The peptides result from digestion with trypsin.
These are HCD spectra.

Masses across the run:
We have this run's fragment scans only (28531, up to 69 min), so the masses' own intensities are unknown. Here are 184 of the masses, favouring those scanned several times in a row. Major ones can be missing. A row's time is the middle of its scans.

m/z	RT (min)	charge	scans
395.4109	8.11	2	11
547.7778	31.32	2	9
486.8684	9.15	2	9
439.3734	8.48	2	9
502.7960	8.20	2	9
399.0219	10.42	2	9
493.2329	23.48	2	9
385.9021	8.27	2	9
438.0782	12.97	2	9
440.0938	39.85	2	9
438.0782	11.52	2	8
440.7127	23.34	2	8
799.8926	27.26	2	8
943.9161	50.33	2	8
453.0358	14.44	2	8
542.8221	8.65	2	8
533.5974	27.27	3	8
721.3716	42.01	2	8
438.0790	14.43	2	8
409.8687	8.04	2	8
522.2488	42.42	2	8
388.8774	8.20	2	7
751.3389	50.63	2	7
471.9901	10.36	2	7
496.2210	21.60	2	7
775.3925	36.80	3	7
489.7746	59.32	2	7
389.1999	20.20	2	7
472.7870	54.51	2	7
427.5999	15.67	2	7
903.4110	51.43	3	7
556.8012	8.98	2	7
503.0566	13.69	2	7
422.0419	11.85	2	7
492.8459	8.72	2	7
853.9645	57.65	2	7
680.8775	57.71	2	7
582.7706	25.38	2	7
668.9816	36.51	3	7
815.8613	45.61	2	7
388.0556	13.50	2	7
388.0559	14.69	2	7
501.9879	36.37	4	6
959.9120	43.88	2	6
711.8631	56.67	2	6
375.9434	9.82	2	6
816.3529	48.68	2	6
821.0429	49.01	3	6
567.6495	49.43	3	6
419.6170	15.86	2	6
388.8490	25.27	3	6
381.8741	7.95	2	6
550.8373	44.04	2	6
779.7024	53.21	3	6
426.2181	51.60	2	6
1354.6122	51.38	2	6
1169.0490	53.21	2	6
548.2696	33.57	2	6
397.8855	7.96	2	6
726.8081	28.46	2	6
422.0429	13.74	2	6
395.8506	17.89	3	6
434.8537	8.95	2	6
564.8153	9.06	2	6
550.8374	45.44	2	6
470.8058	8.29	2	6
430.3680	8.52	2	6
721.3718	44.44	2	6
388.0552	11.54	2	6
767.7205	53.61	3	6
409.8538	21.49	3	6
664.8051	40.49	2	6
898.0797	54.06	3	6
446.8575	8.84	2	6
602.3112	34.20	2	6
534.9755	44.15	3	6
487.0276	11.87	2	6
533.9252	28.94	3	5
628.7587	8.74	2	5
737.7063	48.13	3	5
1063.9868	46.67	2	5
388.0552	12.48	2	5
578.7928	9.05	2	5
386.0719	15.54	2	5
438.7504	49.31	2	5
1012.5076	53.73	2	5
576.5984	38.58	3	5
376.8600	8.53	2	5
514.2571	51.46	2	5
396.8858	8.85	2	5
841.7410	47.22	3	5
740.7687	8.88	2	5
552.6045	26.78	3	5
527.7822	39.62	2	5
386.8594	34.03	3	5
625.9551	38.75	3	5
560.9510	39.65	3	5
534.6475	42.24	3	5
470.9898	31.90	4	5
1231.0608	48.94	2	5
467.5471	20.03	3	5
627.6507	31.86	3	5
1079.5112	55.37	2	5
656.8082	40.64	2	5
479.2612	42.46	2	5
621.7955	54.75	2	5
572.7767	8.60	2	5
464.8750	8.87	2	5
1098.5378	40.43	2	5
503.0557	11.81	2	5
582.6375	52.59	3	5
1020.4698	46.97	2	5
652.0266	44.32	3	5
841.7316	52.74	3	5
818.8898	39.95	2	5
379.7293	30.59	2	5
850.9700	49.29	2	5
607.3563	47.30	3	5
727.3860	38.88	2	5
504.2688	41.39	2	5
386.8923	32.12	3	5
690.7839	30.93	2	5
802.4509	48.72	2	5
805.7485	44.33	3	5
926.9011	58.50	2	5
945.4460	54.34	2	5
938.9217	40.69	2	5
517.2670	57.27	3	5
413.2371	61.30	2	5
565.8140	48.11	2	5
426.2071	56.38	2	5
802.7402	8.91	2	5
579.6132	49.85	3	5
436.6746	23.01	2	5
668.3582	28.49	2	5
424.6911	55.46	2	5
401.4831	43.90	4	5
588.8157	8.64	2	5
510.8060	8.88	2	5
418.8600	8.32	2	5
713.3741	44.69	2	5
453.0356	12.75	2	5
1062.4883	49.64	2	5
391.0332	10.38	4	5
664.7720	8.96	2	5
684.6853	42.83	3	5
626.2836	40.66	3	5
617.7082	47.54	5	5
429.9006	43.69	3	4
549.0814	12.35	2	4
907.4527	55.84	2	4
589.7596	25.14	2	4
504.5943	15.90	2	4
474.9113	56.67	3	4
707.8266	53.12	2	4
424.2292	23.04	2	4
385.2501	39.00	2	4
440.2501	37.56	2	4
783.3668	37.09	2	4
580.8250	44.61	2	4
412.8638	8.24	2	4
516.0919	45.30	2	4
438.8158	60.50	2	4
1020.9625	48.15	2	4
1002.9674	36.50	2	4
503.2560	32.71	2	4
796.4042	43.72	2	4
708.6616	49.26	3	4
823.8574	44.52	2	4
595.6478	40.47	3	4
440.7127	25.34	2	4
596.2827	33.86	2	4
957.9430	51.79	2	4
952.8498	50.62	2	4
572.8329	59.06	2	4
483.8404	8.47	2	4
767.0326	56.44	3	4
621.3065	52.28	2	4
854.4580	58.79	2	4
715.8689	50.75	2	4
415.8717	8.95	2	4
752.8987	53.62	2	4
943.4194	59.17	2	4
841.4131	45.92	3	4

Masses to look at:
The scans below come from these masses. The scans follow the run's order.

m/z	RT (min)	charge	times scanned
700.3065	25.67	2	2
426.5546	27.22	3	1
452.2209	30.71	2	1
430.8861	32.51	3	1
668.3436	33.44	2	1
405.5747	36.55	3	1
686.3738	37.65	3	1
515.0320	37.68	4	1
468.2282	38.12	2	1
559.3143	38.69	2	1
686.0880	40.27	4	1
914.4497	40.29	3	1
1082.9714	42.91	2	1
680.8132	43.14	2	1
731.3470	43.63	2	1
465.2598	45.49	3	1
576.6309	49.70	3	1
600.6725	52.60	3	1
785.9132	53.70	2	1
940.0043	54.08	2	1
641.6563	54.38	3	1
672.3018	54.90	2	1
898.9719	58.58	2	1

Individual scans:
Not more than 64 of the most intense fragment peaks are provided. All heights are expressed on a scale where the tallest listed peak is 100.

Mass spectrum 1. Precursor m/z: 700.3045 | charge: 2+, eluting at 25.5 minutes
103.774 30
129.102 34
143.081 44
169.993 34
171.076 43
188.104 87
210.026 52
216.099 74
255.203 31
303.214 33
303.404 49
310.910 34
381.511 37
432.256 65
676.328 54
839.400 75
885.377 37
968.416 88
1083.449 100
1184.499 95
Shortlist:
  NTTDEYEDERK 0.99
Peak assignments:
129.102 y1-H2O
188.104 a2
216.099 b2
303.214 y2
432.256 y3
676.328 y5
839.400 y6
968.416 y7
1083.449 y8
1184.499 y9

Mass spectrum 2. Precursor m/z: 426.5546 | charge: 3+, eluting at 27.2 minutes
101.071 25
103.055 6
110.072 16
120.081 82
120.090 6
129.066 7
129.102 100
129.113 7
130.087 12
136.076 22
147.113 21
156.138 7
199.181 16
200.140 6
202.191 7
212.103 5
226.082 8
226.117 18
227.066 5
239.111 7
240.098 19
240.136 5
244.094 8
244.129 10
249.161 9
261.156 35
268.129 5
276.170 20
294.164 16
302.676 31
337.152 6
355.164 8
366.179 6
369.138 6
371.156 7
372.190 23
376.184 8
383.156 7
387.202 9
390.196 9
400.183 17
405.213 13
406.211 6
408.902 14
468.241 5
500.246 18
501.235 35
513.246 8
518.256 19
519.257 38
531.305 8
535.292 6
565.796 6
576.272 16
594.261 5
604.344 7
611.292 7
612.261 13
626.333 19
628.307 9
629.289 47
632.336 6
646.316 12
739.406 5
Shortlist:
  FKENIQQENK 0.99
Peak assignments:
101.071 Imm-Q
120.081 Imm-F
129.102 y1-H2O
130.087 y1-NH3
147.113 y1
226.082 internal EN-H2O
244.094 internal EN
244.129 y2-NH3
261.156 y2
276.170 b2
372.190 y3-H2O
387.202 b3-H2O
390.196 y3
405.213 b3
500.246 y4-H2O
501.235 y4-NH3
518.256 y4
519.257 b4
565.796 y9^2
604.344 a5
628.307 y5-H2O
629.289 y5-NH3
632.336 b5
646.316 y5

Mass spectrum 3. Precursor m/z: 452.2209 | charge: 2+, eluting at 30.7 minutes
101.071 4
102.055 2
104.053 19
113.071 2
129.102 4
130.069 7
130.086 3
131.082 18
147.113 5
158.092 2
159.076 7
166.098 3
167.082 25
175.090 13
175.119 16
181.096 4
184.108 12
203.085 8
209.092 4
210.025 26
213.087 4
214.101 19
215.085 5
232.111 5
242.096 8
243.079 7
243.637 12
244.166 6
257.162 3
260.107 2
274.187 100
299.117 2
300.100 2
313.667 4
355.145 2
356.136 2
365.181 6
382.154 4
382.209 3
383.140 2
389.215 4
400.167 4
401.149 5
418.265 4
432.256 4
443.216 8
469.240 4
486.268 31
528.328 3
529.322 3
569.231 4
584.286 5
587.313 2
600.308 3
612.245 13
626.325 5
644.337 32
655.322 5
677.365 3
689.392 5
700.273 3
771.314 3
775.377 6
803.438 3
Shortlist:
  QMGTPDVR 0.99
Peak assignments:
101.071 a1
104.053 Imm-M
131.082 internal GT-CO
158.092 y1-NH3
159.076 internal GT
175.119 y1
213.087 internal PD
232.111 a2
242.096 b2-H2O
243.079 b2-NH3
243.637 y4^2
257.162 y2-NH3
260.107 b2
274.187 y2
299.117 b3-H2O
300.100 b3-NH3
313.667 y6-H2O^2
389.215 y3
400.167 b4-H2O
401.149 b4-NH3
443.216 parent-H2O^2
469.240 y4-NH3
486.268 y4
587.313 y5
612.245 b6-H2O
626.325 y6-H2O
644.337 y6
775.377 y7

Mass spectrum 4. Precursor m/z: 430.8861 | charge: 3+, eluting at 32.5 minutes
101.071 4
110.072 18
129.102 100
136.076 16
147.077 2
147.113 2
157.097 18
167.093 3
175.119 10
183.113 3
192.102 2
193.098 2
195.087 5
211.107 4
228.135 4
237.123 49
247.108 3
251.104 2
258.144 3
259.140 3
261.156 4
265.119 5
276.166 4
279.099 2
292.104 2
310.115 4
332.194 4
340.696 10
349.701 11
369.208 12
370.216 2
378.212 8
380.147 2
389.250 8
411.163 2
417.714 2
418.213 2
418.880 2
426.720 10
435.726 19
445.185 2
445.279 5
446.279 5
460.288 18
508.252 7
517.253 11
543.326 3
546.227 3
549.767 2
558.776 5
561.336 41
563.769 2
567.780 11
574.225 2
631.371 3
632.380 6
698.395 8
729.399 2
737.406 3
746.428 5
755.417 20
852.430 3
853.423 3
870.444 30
Shortlist:
  GVTYDGHTALTR 0.99
Peak assignments:
110.072 Imm-H
129.102 a2
136.076 Imm-Y
157.097 b2
167.093 internal GH-CO
175.119 y1
195.087 internal GH
237.123 internal TY-CO
247.108 internal TY-H2O
251.104 internal YD-CO
258.144 b3
259.140 y2-NH3
265.119 internal TY
276.166 y2
279.099 internal YD
310.115 internal DGH
340.696 y6-H2O^2
349.701 y6^2
369.208 y7-H2O^2
378.212 y7^2
380.147 internal TYD
389.250 y3
411.163 internal DGHT
426.720 y8-H2O^2
435.726 y8^2
460.288 y4
517.253 y9^2
543.326 y5-H2O
549.767 b11-H2O^2
561.336 y5
567.780 y10^2
698.395 y6
737.406 y7-H2O
755.417 y7
852.430 y8-H2O
853.423 y8-NH3
870.444 y8

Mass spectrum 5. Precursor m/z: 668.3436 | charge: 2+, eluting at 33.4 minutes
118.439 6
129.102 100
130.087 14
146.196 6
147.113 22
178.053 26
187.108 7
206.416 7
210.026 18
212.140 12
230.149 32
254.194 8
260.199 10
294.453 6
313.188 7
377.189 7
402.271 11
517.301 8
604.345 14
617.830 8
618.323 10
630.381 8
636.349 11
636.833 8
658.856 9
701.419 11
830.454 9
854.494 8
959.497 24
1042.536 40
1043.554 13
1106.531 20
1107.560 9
Shortlist:
  TKM[Oxidation]EEAIDAAIK 0.99
Peak assignments:
129.102 y1-H2O
130.087 y1-NH3
147.113 y1
212.140 b2-H2O
230.149 b2
260.199 y2
313.188 b3-CH4SO
377.189 b3
402.271 y4
517.301 y5
617.830 y11^2
630.381 y6
636.349 parent-CH4SO^2
701.419 y7
830.454 y8
959.497 y9
1042.536 y10-CH4SO
1106.531 y10

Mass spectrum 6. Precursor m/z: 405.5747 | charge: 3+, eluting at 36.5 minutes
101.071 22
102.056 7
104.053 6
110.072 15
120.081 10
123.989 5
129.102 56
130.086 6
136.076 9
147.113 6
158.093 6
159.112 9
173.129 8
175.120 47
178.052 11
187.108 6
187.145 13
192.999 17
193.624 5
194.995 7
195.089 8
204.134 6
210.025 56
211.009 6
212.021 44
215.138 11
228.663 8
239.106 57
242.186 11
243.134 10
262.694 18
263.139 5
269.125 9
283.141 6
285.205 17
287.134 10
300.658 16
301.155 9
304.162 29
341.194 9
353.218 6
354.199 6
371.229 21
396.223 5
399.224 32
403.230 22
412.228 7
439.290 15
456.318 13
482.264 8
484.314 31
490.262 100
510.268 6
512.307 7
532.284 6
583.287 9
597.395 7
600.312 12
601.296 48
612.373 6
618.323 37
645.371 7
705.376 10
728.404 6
Shortlist:
  LKELIQSVER 0.99
Peak assignments:
101.071 Imm-Q
102.056 Imm-E
158.093 y1-NH3
159.112 internal SV-CO
175.120 y1
187.108 internal SV
215.138 internal EL-CO
242.186 b2
243.134 internal EL
287.134 y2-NH3
300.658 y5-H2O^2
301.155 y5-NH3^2
304.162 y2
353.218 b3-H2O
354.199 b3-NH3
371.229 b3
403.230 y3
456.318 a4
484.314 b4
490.262 y4
597.395 b5
600.312 y5-H2O
601.296 y5-NH3
618.323 y5

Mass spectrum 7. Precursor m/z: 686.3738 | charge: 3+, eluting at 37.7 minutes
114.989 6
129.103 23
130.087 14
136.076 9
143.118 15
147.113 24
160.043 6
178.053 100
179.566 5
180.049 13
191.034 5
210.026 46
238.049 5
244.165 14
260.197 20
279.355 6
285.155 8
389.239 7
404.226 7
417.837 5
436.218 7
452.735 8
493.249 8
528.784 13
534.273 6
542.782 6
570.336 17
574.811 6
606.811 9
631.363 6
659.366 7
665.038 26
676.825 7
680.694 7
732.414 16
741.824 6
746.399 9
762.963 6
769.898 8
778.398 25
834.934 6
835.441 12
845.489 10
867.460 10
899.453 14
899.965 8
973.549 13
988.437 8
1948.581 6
Shortlist:
  VRGEKPGM[Oxidation]NVQLTEIEIK 0.98
Peak assignments:
129.103 y1-H2O
130.087 y1-NH3
147.113 y1
260.197 y2
389.239 y3
436.218 b8^2
493.249 b9^2
534.273 b10-NH3^2
542.782 b10^2
570.336 b5
606.811 b11^2
631.363 y5
665.038 parent-CH4SO^3
680.694 parent-NH3^3
732.414 y6
769.898 b14-NH3^2
778.398 b14^2
834.934 b15^2
845.489 y7
899.453 b16^2
973.549 y8

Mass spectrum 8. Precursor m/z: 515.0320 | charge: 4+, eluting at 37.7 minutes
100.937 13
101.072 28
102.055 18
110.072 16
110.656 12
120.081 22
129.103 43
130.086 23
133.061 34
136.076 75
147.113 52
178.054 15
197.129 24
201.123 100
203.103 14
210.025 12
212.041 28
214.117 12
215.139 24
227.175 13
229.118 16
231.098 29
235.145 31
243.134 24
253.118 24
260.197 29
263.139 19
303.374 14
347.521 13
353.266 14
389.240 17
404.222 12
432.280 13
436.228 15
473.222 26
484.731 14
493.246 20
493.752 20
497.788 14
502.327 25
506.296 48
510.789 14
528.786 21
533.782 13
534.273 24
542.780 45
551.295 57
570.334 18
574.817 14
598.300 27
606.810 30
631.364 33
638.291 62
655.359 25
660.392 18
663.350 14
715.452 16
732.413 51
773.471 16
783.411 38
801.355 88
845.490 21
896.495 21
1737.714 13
Same neutral mass as scan 7, in a different charge state and at about the same time. Shared peaks include that scan's b10^2, b11^2, y1, y2, y3, y5, y6 and y7.
Shortlist:
  VRGEKPGM[Oxidation]NVQLTEIEIK 0.98
Peak assignments:
101.072 Imm-Q
102.055 Imm-E
120.081 b2-NH3^2
129.103 y1-H2O
130.086 y1-NH3
147.113 y1
260.197 y2
389.240 y3
436.228 b8^2
473.222 internal TEIE
484.731 b9-NH3^2
493.246 b9^2
493.752 b9^2 isotope
502.327 y4
533.782 b10-H2O^2
534.273 b10-NH3^2
542.780 b10^2
570.334 b5
598.300 b11-NH3^2
606.810 b11^2
631.364 y5
663.350 b12^2
732.413 y6
845.490 y7

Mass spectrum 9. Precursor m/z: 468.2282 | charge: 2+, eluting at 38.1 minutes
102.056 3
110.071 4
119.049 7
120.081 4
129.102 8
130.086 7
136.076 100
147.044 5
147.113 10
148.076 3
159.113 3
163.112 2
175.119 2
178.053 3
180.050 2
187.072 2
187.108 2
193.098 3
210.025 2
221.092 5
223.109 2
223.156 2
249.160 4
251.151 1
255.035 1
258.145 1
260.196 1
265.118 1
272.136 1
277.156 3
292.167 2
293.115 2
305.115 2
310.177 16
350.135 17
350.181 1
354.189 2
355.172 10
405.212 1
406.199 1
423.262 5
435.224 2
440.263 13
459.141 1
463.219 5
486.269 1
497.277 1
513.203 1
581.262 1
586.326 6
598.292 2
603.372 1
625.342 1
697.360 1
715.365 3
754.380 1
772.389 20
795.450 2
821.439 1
Shortlist:
  YGEYLYK 0.99
Peak assignments:
102.056 Imm-E
129.102 y1-H2O
130.086 y1-NH3
136.076 Imm-Y
147.113 y1
187.072 internal GE
193.098 a2
221.092 b2
249.160 internal YL-CO
265.118 internal EY-CO
277.156 internal YL
292.167 y2-H2O
293.115 internal EY
310.177 y2
350.135 b3
406.199 internal EYL
423.262 y3
463.219 internal GEYL
513.203 b4
586.326 y4
697.360 y5-H2O
715.365 y5
754.380 y6-H2O
772.389 y6

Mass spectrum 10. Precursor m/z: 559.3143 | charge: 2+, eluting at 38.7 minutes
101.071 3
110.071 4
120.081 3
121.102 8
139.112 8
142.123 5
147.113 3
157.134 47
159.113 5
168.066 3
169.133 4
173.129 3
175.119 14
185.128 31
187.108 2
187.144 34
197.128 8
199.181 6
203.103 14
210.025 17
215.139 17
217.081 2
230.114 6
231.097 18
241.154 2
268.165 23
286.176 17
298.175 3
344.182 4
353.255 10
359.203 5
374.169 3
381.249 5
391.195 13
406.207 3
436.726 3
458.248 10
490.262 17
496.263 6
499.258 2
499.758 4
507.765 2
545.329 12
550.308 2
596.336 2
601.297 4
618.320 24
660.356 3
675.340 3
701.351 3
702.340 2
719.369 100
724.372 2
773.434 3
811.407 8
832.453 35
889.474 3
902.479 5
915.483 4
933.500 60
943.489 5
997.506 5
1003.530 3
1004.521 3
Shortlist:
  ALTITQVSER 0.99
Peak assignments:
101.071 Imm-Q
157.134 a2
159.113 internal VS-CO
175.119 y1
185.128 b2
187.108 internal VS
187.144 internal LT-CO
197.128 internal LT-H2O
215.139 internal LT
217.081 internal SE
230.114 internal TQ
268.165 b3-H2O
286.176 b3
374.169 y3-NH3
381.249 b4-H2O
391.195 y3
458.248 y8-H2O^2
490.262 y4
550.308 parent-H2O^2
601.297 y5-NH3
618.320 y5
702.340 y6-NH3
719.369 y6
832.453 y7
915.483 y8-H2O
933.500 y8

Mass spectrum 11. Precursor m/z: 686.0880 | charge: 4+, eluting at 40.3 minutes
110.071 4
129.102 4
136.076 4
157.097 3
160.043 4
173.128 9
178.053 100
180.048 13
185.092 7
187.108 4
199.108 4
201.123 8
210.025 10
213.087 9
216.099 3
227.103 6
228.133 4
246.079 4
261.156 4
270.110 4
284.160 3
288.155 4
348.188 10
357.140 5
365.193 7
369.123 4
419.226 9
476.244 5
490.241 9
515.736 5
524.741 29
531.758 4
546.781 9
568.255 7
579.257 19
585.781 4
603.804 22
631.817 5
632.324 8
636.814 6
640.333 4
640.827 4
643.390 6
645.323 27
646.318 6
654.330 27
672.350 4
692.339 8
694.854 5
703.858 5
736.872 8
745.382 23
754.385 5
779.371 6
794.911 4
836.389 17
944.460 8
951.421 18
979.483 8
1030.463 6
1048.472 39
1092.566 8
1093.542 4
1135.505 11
Shortlist:
  INHLGHSGYLNTVTVSPDGSLC[Carbamidomethyl]ASGGK 0.99
Peak assignments:
110.071 Imm-H
129.102 y1-H2O
136.076 Imm-Y
157.097 internal SP-CO
173.128 internal TV-CO
185.092 internal SP
187.108 y2-NH3
201.123 internal TV
213.087 internal PD
216.099 internal NT
228.133 b2
261.156 y3
270.110 internal PDG
284.160 internal VSP
288.155 internal TVS
348.188 y4
357.140 internal SPDG
365.193 b3
419.226 y5
490.241 b9^2
515.736 y11-H2O^2
524.741 y11^2
546.781 b10^2
568.255 y12^2
579.257 y6
603.804 b11^2
645.323 b12-H2O^2
654.330 b12^2
692.339 y7
694.854 b13-H2O^2
703.858 b13^2
745.382 b14-H2O^2
754.385 b14^2
779.371 y8
794.911 b15-H2O^2
836.389 y9
951.421 y10
979.483 b9
1030.463 y11-H2O
1048.472 y11
1092.566 b10
1135.505 y12

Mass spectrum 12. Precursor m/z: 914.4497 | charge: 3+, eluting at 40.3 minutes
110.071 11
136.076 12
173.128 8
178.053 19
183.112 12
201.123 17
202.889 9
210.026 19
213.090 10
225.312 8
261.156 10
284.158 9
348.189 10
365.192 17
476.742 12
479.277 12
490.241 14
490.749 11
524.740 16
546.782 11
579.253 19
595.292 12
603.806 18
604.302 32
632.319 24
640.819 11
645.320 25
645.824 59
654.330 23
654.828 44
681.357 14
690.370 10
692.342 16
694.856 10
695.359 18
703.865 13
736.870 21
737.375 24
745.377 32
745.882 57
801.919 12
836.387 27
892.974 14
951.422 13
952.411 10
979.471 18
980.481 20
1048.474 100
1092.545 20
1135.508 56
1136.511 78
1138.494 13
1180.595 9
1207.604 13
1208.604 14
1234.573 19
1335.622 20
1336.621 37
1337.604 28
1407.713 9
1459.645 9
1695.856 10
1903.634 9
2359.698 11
The same neutral mass as scan 11, in a different charge state and at about the same time. Recurring here: scan 11's y4, y6, y7, y9, y10, y11, y11^2 and y12.
Shortlist:
  INHLGHSGYLNTVTVSPDGSLC[Carbamidomethyl]ASGGK 0.99
Peak assignments:
110.071 Imm-H
136.076 Imm-Y
173.128 internal TV-CO
183.112 internal TV-H2O
201.123 internal TV
261.156 y3
284.158 internal VSP
348.189 y4
365.192 b3
490.241 b9^2
524.740 y11^2
546.782 b10^2
579.253 y6
595.292 b11-NH3^2
603.806 b11^2
645.320 b12-H2O^2
645.824 b12-NH3^2
654.330 b12^2
692.342 y7
694.856 b13-H2O^2
695.359 b13-NH3^2
703.865 b13^2
745.377 b14-H2O^2
745.882 b14-NH3^2
836.387 y9
951.422 y10
979.471 b9
980.481 b9 isotope
1048.474 y11
1092.545 b10
1135.508 y12
1136.511 y12 isotope
1234.573 y13
1335.622 y14

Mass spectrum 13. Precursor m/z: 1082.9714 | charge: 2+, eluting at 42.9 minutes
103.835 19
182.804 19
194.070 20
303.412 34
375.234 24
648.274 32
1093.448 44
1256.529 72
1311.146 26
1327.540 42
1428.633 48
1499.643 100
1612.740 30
Shortlist:
  AGC[Carbamidomethyl]YTIATAYC[Carbamidomethyl]GTGNNDSIR 0.90
Peak assignments:
375.234 y3
648.274 b6-H2O
1093.448 y10
1256.529 y11
1428.633 y13
1499.643 y14
1612.740 y15

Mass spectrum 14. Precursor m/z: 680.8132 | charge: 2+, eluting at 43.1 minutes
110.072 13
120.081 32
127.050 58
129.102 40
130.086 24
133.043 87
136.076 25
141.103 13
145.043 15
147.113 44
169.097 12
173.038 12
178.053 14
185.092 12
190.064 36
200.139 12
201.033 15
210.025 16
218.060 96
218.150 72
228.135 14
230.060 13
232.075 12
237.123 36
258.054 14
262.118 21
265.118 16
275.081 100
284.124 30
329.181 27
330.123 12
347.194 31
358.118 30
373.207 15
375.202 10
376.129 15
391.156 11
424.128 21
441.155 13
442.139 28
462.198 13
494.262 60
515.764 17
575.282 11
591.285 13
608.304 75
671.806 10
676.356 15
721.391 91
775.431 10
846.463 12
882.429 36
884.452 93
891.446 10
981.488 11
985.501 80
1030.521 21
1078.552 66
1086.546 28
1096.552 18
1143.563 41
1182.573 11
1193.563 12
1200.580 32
Shortlist:
  C[Carbamidomethyl]GGTTYLNFEAK 0.99
Peak assignments:
120.081 Imm-F
129.102 y1-H2O
130.086 y1-NH3
133.043 a1
136.076 Imm-Y
147.113 y1
190.064 a2
200.139 y2-H2O
218.060 b2
218.150 y2
228.135 internal LN
237.123 internal TY-CO
262.118 internal NF
265.118 internal TY
275.081 b3
329.181 y3-H2O
347.194 y3
358.118 b4-H2O
375.202 internal LNF
376.129 b4
462.198 internal NFEA
494.262 y4
608.304 y5
671.806 parent-H2O^2
721.391 y6
884.452 y7
985.501 y8
1086.546 y9
1143.563 y10
1182.573 y11-H2O
1200.580 y11

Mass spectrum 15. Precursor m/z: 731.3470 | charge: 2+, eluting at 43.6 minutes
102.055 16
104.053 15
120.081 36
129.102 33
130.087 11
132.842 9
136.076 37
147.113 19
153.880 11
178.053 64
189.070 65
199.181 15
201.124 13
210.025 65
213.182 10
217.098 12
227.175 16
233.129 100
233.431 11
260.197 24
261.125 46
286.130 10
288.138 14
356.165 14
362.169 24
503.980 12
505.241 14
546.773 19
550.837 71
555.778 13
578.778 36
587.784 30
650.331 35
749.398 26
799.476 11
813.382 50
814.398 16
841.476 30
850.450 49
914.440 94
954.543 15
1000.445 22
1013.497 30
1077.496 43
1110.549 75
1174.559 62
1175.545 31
Shortlist:
  MGVPYTYSQM[Oxidation]LR 0.99
Peak assignments:
104.053 Imm-M
136.076 Imm-Y
189.070 b2
288.138 b3
362.169 internal PYT
578.778 y9-H2O^2
587.784 y9^2
650.331 y5
749.398 y6-CH4SO
914.440 y7
1077.496 y8
1174.559 y9

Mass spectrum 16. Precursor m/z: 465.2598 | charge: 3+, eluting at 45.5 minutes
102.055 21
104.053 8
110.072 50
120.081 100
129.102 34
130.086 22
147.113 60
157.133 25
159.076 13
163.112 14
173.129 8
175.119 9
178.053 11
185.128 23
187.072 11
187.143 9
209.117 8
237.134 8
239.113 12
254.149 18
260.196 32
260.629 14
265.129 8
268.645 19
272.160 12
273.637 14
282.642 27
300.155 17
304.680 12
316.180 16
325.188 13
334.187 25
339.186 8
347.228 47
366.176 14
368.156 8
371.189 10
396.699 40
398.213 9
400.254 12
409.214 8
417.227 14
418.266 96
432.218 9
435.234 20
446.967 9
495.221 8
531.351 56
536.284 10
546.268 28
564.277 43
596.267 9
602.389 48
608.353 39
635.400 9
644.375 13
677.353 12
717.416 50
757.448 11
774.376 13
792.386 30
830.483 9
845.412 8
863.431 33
Shortlist:
  PVHTELDALASLK 0.99
Peak assignments:
102.055 Imm-E
110.072 Imm-H
129.102 y1-H2O
130.086 y1-NH3
147.113 y1
157.133 internal AL-CO
159.076 internal AS
185.128 internal AL
187.072 internal DA
209.117 b4-H2O^2
237.134 internal VH
239.113 internal HT
254.149 internal LAS-H2O
260.196 y2
272.160 internal LAS
273.637 b5-H2O^2
282.642 b5^2
300.155 internal LDA
316.180 b3-H2O
334.187 b3
339.186 b6^2
347.228 y3
368.156 internal HTE
396.699 b7^2
400.254 y4-H2O
417.227 b4-H2O
418.266 y4
432.218 b8^2
435.234 b4
531.351 y5
536.284 a5
546.268 b5-H2O
564.277 b5
602.389 y6
677.353 b6
717.416 y7
774.376 b7-H2O
792.386 b7
830.483 y8
845.412 b8-H2O
863.431 b8

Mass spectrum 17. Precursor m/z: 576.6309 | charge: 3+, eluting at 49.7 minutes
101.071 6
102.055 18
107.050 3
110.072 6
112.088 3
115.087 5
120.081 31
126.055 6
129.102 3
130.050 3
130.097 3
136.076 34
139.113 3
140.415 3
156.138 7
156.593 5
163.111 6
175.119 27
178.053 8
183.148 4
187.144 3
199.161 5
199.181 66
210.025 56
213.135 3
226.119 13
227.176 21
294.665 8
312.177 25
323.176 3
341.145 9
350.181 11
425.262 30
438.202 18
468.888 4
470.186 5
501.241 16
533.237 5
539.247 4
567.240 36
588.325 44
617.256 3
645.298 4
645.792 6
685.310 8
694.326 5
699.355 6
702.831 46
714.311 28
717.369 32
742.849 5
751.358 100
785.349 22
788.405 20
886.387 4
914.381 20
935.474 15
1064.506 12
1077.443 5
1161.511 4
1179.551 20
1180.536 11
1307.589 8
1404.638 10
Shortlist:
  IIPPQDEFAEYLHR 0.99
Peak assignments:
101.071 Imm-Q
102.055 Imm-E
110.072 Imm-H
112.088 Imm-R-NH3
120.081 Imm-F
136.076 Imm-Y
156.593 y2^2
175.119 y1
199.181 a2
213.135 y3^2
226.119 internal PQ
227.176 b2
294.665 y4^2
312.177 y2
341.145 internal PQD
350.181 y5-H2O^2
425.262 y3
438.202 internal PPQD
468.888 y11^3
470.186 internal PQDE
501.241 y12^3
567.240 internal PPQDE
588.325 y4
617.256 internal PQDEF
645.298 y10-H2O^2
645.792 y10-NH3^2
699.355 y5-H2O
702.831 y11^2
714.311 internal PPQDEF
717.369 y5
742.849 y12-NH3^2
751.358 y12^2
788.405 y6
935.474 y7
1064.506 y8
1179.551 y9
1307.589 y10

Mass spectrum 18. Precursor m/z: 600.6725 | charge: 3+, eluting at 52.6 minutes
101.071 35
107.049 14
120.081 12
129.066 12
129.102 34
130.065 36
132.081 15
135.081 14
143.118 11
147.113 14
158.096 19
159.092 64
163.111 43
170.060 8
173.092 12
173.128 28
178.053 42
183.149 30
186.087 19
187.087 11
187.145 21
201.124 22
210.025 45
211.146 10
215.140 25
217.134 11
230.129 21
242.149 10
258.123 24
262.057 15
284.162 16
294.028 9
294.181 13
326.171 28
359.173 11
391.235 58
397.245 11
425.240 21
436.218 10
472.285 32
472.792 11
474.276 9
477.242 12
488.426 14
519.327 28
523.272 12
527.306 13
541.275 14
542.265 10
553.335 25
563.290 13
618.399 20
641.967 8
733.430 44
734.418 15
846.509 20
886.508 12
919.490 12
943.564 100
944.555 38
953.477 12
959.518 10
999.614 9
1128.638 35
Shortlist:
  WATLSIGQPIDVKPFK 0.99
Peak assignments:
101.071 Imm-Q
120.081 Imm-F
129.102 y1-H2O
147.113 y1
159.092 Imm-W
230.129 a2
258.123 b2
294.181 y2
326.171 internal PID
359.173 b3
391.235 y3
425.240 internal PIDV
472.285 y8^2
519.327 y4
527.306 y9-H2O^2
541.275 b5-H2O
553.335 internal PIDVK
618.399 y5
733.430 y6
846.509 y7
943.564 y8
1128.638 y10

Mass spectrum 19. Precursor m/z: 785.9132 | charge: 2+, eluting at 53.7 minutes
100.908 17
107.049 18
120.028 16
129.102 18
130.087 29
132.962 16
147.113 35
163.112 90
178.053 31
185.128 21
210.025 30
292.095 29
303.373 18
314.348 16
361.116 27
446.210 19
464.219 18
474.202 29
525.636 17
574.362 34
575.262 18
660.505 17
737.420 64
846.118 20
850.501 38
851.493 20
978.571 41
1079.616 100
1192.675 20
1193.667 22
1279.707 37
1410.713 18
Shortlist:
  SGM[Oxidation]SLTQIYSQLVK 0.99
Peak assignments:
129.102 y1-H2O
130.087 y1-NH3
147.113 y1
292.095 b3
361.116 b4-H2O
474.202 b5-H2O
574.362 y5
737.420 y6
850.501 y7
978.571 y8
1079.616 y9
1192.675 y10
1279.707 y11

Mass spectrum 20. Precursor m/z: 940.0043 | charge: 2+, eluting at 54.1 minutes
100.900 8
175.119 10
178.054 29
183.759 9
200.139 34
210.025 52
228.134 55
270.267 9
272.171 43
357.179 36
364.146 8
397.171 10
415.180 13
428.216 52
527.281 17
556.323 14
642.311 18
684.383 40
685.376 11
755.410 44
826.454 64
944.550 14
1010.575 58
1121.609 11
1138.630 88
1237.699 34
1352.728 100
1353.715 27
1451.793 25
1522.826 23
Shortlist:
  NLEAVDVQALAAGANAVPR 0.99
Peak assignments:
175.119 y1
200.139 a2
228.134 b2
272.171 y2
357.179 b3
415.180 internal EAVD
428.216 b4
527.281 b5
556.323 y5
642.311 b6
684.383 y7
755.410 y8
826.454 y9
1010.575 y11
1121.609 y12-NH3
1138.630 y12
1237.699 y13
1352.728 y14
1451.793 y15
1522.826 y16

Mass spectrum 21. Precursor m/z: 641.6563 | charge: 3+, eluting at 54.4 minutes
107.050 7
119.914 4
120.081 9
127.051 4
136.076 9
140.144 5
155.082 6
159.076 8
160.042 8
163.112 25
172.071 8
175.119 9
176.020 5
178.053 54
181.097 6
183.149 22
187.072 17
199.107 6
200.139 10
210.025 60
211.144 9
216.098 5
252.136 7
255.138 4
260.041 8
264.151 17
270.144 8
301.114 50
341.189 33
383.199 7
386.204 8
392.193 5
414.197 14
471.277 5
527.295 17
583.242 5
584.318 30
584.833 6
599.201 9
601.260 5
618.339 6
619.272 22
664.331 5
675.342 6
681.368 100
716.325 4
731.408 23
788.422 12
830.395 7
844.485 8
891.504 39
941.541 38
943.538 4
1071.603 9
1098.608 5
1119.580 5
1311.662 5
Shortlist:
  DANIPTAFSDPLPGPSAPR 0.99
Peak assignments:
120.081 Imm-F
155.082 internal PG
159.076 a2
175.119 y1
181.097 internal PT-H2O
183.149 internal IP-CO
187.072 b2
199.107 internal PT
211.144 internal IP
252.136 internal PGP
264.151 y5^2
270.144 internal PTA
301.114 b3
341.189 y7^2
386.204 a4
414.197 b4
527.295 y5
584.318 y6
619.272 internal PTAFSD
681.368 y7
830.395 b8
891.504 y9
1311.662 y13

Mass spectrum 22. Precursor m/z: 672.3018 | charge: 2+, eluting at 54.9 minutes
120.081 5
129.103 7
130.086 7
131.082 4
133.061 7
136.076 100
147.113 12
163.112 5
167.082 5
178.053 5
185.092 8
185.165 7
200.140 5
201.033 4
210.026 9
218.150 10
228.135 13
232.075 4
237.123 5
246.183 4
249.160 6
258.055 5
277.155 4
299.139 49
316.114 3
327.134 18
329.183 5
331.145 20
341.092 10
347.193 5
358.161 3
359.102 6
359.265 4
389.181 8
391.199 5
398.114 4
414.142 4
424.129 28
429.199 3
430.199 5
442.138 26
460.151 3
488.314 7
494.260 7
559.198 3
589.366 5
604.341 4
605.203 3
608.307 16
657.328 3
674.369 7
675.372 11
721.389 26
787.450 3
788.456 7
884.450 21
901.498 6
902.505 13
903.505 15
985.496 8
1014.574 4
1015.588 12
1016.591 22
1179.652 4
Relative to scan 14, the neutral mass is about 17.02 Da lighter. Recurring here: that scan's y1, y2, y3, y4, y5, y6, y7 and y8. Shifted by that mass: scan 14's b2 to 201.033, b3 to 258.055, b4 to 359.102.
Shortlist:
  C[Pyro-carbamidomethyl]GGTTYLNFEAK 0.75
Peak assignments:
120.081 Imm-F
129.103 y1-H2O
130.086 y1-NH3
136.076 Imm-Y
147.113 y1
200.140 y2-H2O
201.033 b2
218.150 y2
228.135 internal LN
249.160 internal YL-CO
258.055 b3
277.155 internal YL
329.183 y3-H2O
341.092 b4-H2O
347.193 y3
359.102 b4
391.199 internal YLN
442.138 b5-H2O
460.151 b5
494.260 y4
605.203 b6-H2O
608.307 y5
721.389 y6
884.450 y7
985.496 y8

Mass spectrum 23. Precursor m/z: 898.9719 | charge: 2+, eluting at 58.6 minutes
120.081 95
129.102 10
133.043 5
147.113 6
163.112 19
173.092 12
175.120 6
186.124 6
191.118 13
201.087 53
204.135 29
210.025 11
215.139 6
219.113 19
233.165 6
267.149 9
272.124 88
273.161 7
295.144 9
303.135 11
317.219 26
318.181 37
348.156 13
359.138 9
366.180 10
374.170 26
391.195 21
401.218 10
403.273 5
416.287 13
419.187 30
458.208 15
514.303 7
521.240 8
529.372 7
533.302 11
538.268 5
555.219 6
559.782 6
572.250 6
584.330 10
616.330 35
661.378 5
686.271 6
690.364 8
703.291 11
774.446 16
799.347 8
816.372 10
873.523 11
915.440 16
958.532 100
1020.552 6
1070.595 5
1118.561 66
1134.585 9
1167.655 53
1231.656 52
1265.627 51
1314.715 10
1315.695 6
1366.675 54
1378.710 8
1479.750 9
Shortlist:
  LGFLTFC[Carbamidomethyl]PTNLGTTVR 0.90
Peak assignments:
120.081 Imm-F
133.043 Imm-C(cam)
175.120 y1
318.181 b3
359.138 internal C[Carbamidomethyl]PT
514.303 b5-H2O
533.302 y5
559.782 y10^2
958.532 y9
1118.561 y10
1265.627 y11
1366.675 y12
1479.750 y13
Likely interfering peptide: AEAFFPNM[Oxidation]VNMLVLGK, charge 2, m/z 898.96; its peaks: y1 147.113, b2 201.087, y2 204.135, b3 272.124, y3 317.219, y4 416.287, y5 529.372, y7 774.446, y8 873.523, y9 1020.552, y11 1231.656, y12 1378.710

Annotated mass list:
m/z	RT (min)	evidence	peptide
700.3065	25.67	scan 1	NTTDEYEDERK
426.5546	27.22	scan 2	FKENIQQENK
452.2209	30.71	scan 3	QMGTPDVR
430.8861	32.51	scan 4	GVTYDGHTALTR
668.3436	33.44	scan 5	TKM[Oxidation]EEAIDAAIK
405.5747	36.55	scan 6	LKELIQSVER
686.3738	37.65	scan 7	VRGEKPGM[Oxidation]NVQLTEIEIK
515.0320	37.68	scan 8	VRGEKPGM[Oxidation]NVQLTEIEIK
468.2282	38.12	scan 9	YGEYLYK
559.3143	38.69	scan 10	ALTITQVSER
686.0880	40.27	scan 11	INHLGHSGYLNTVTVSPDGSLC[Carbamidomethyl]ASGGK
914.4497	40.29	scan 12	INHLGHSGYLNTVTVSPDGSLC[Carbamidomethyl]ASGGK
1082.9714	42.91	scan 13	AGC[Carbamidomethyl]YTIATAYC[Carbamidomethyl]GTGNNDSIR
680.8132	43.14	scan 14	C[Carbamidomethyl]GGTTYLNFEAK
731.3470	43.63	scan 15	MGVPYTYSQM[Oxidation]LR
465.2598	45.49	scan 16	PVHTELDALASLK
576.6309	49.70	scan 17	IIPPQDEFAEYLHR
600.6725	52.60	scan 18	WATLSIGQPIDVKPFK
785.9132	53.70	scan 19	SGM[Oxidation]SLTQIYSQLVK
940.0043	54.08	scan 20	NLEAVDVQALAAGANAVPR
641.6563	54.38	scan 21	DANIPTAFSDPLPGPSAPR
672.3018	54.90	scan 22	C[Pyro-carbamidomethyl]GGTTYLNFEAK (uncertain)
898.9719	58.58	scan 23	LGFLTFC[Carbamidomethyl]PTNLGTTVR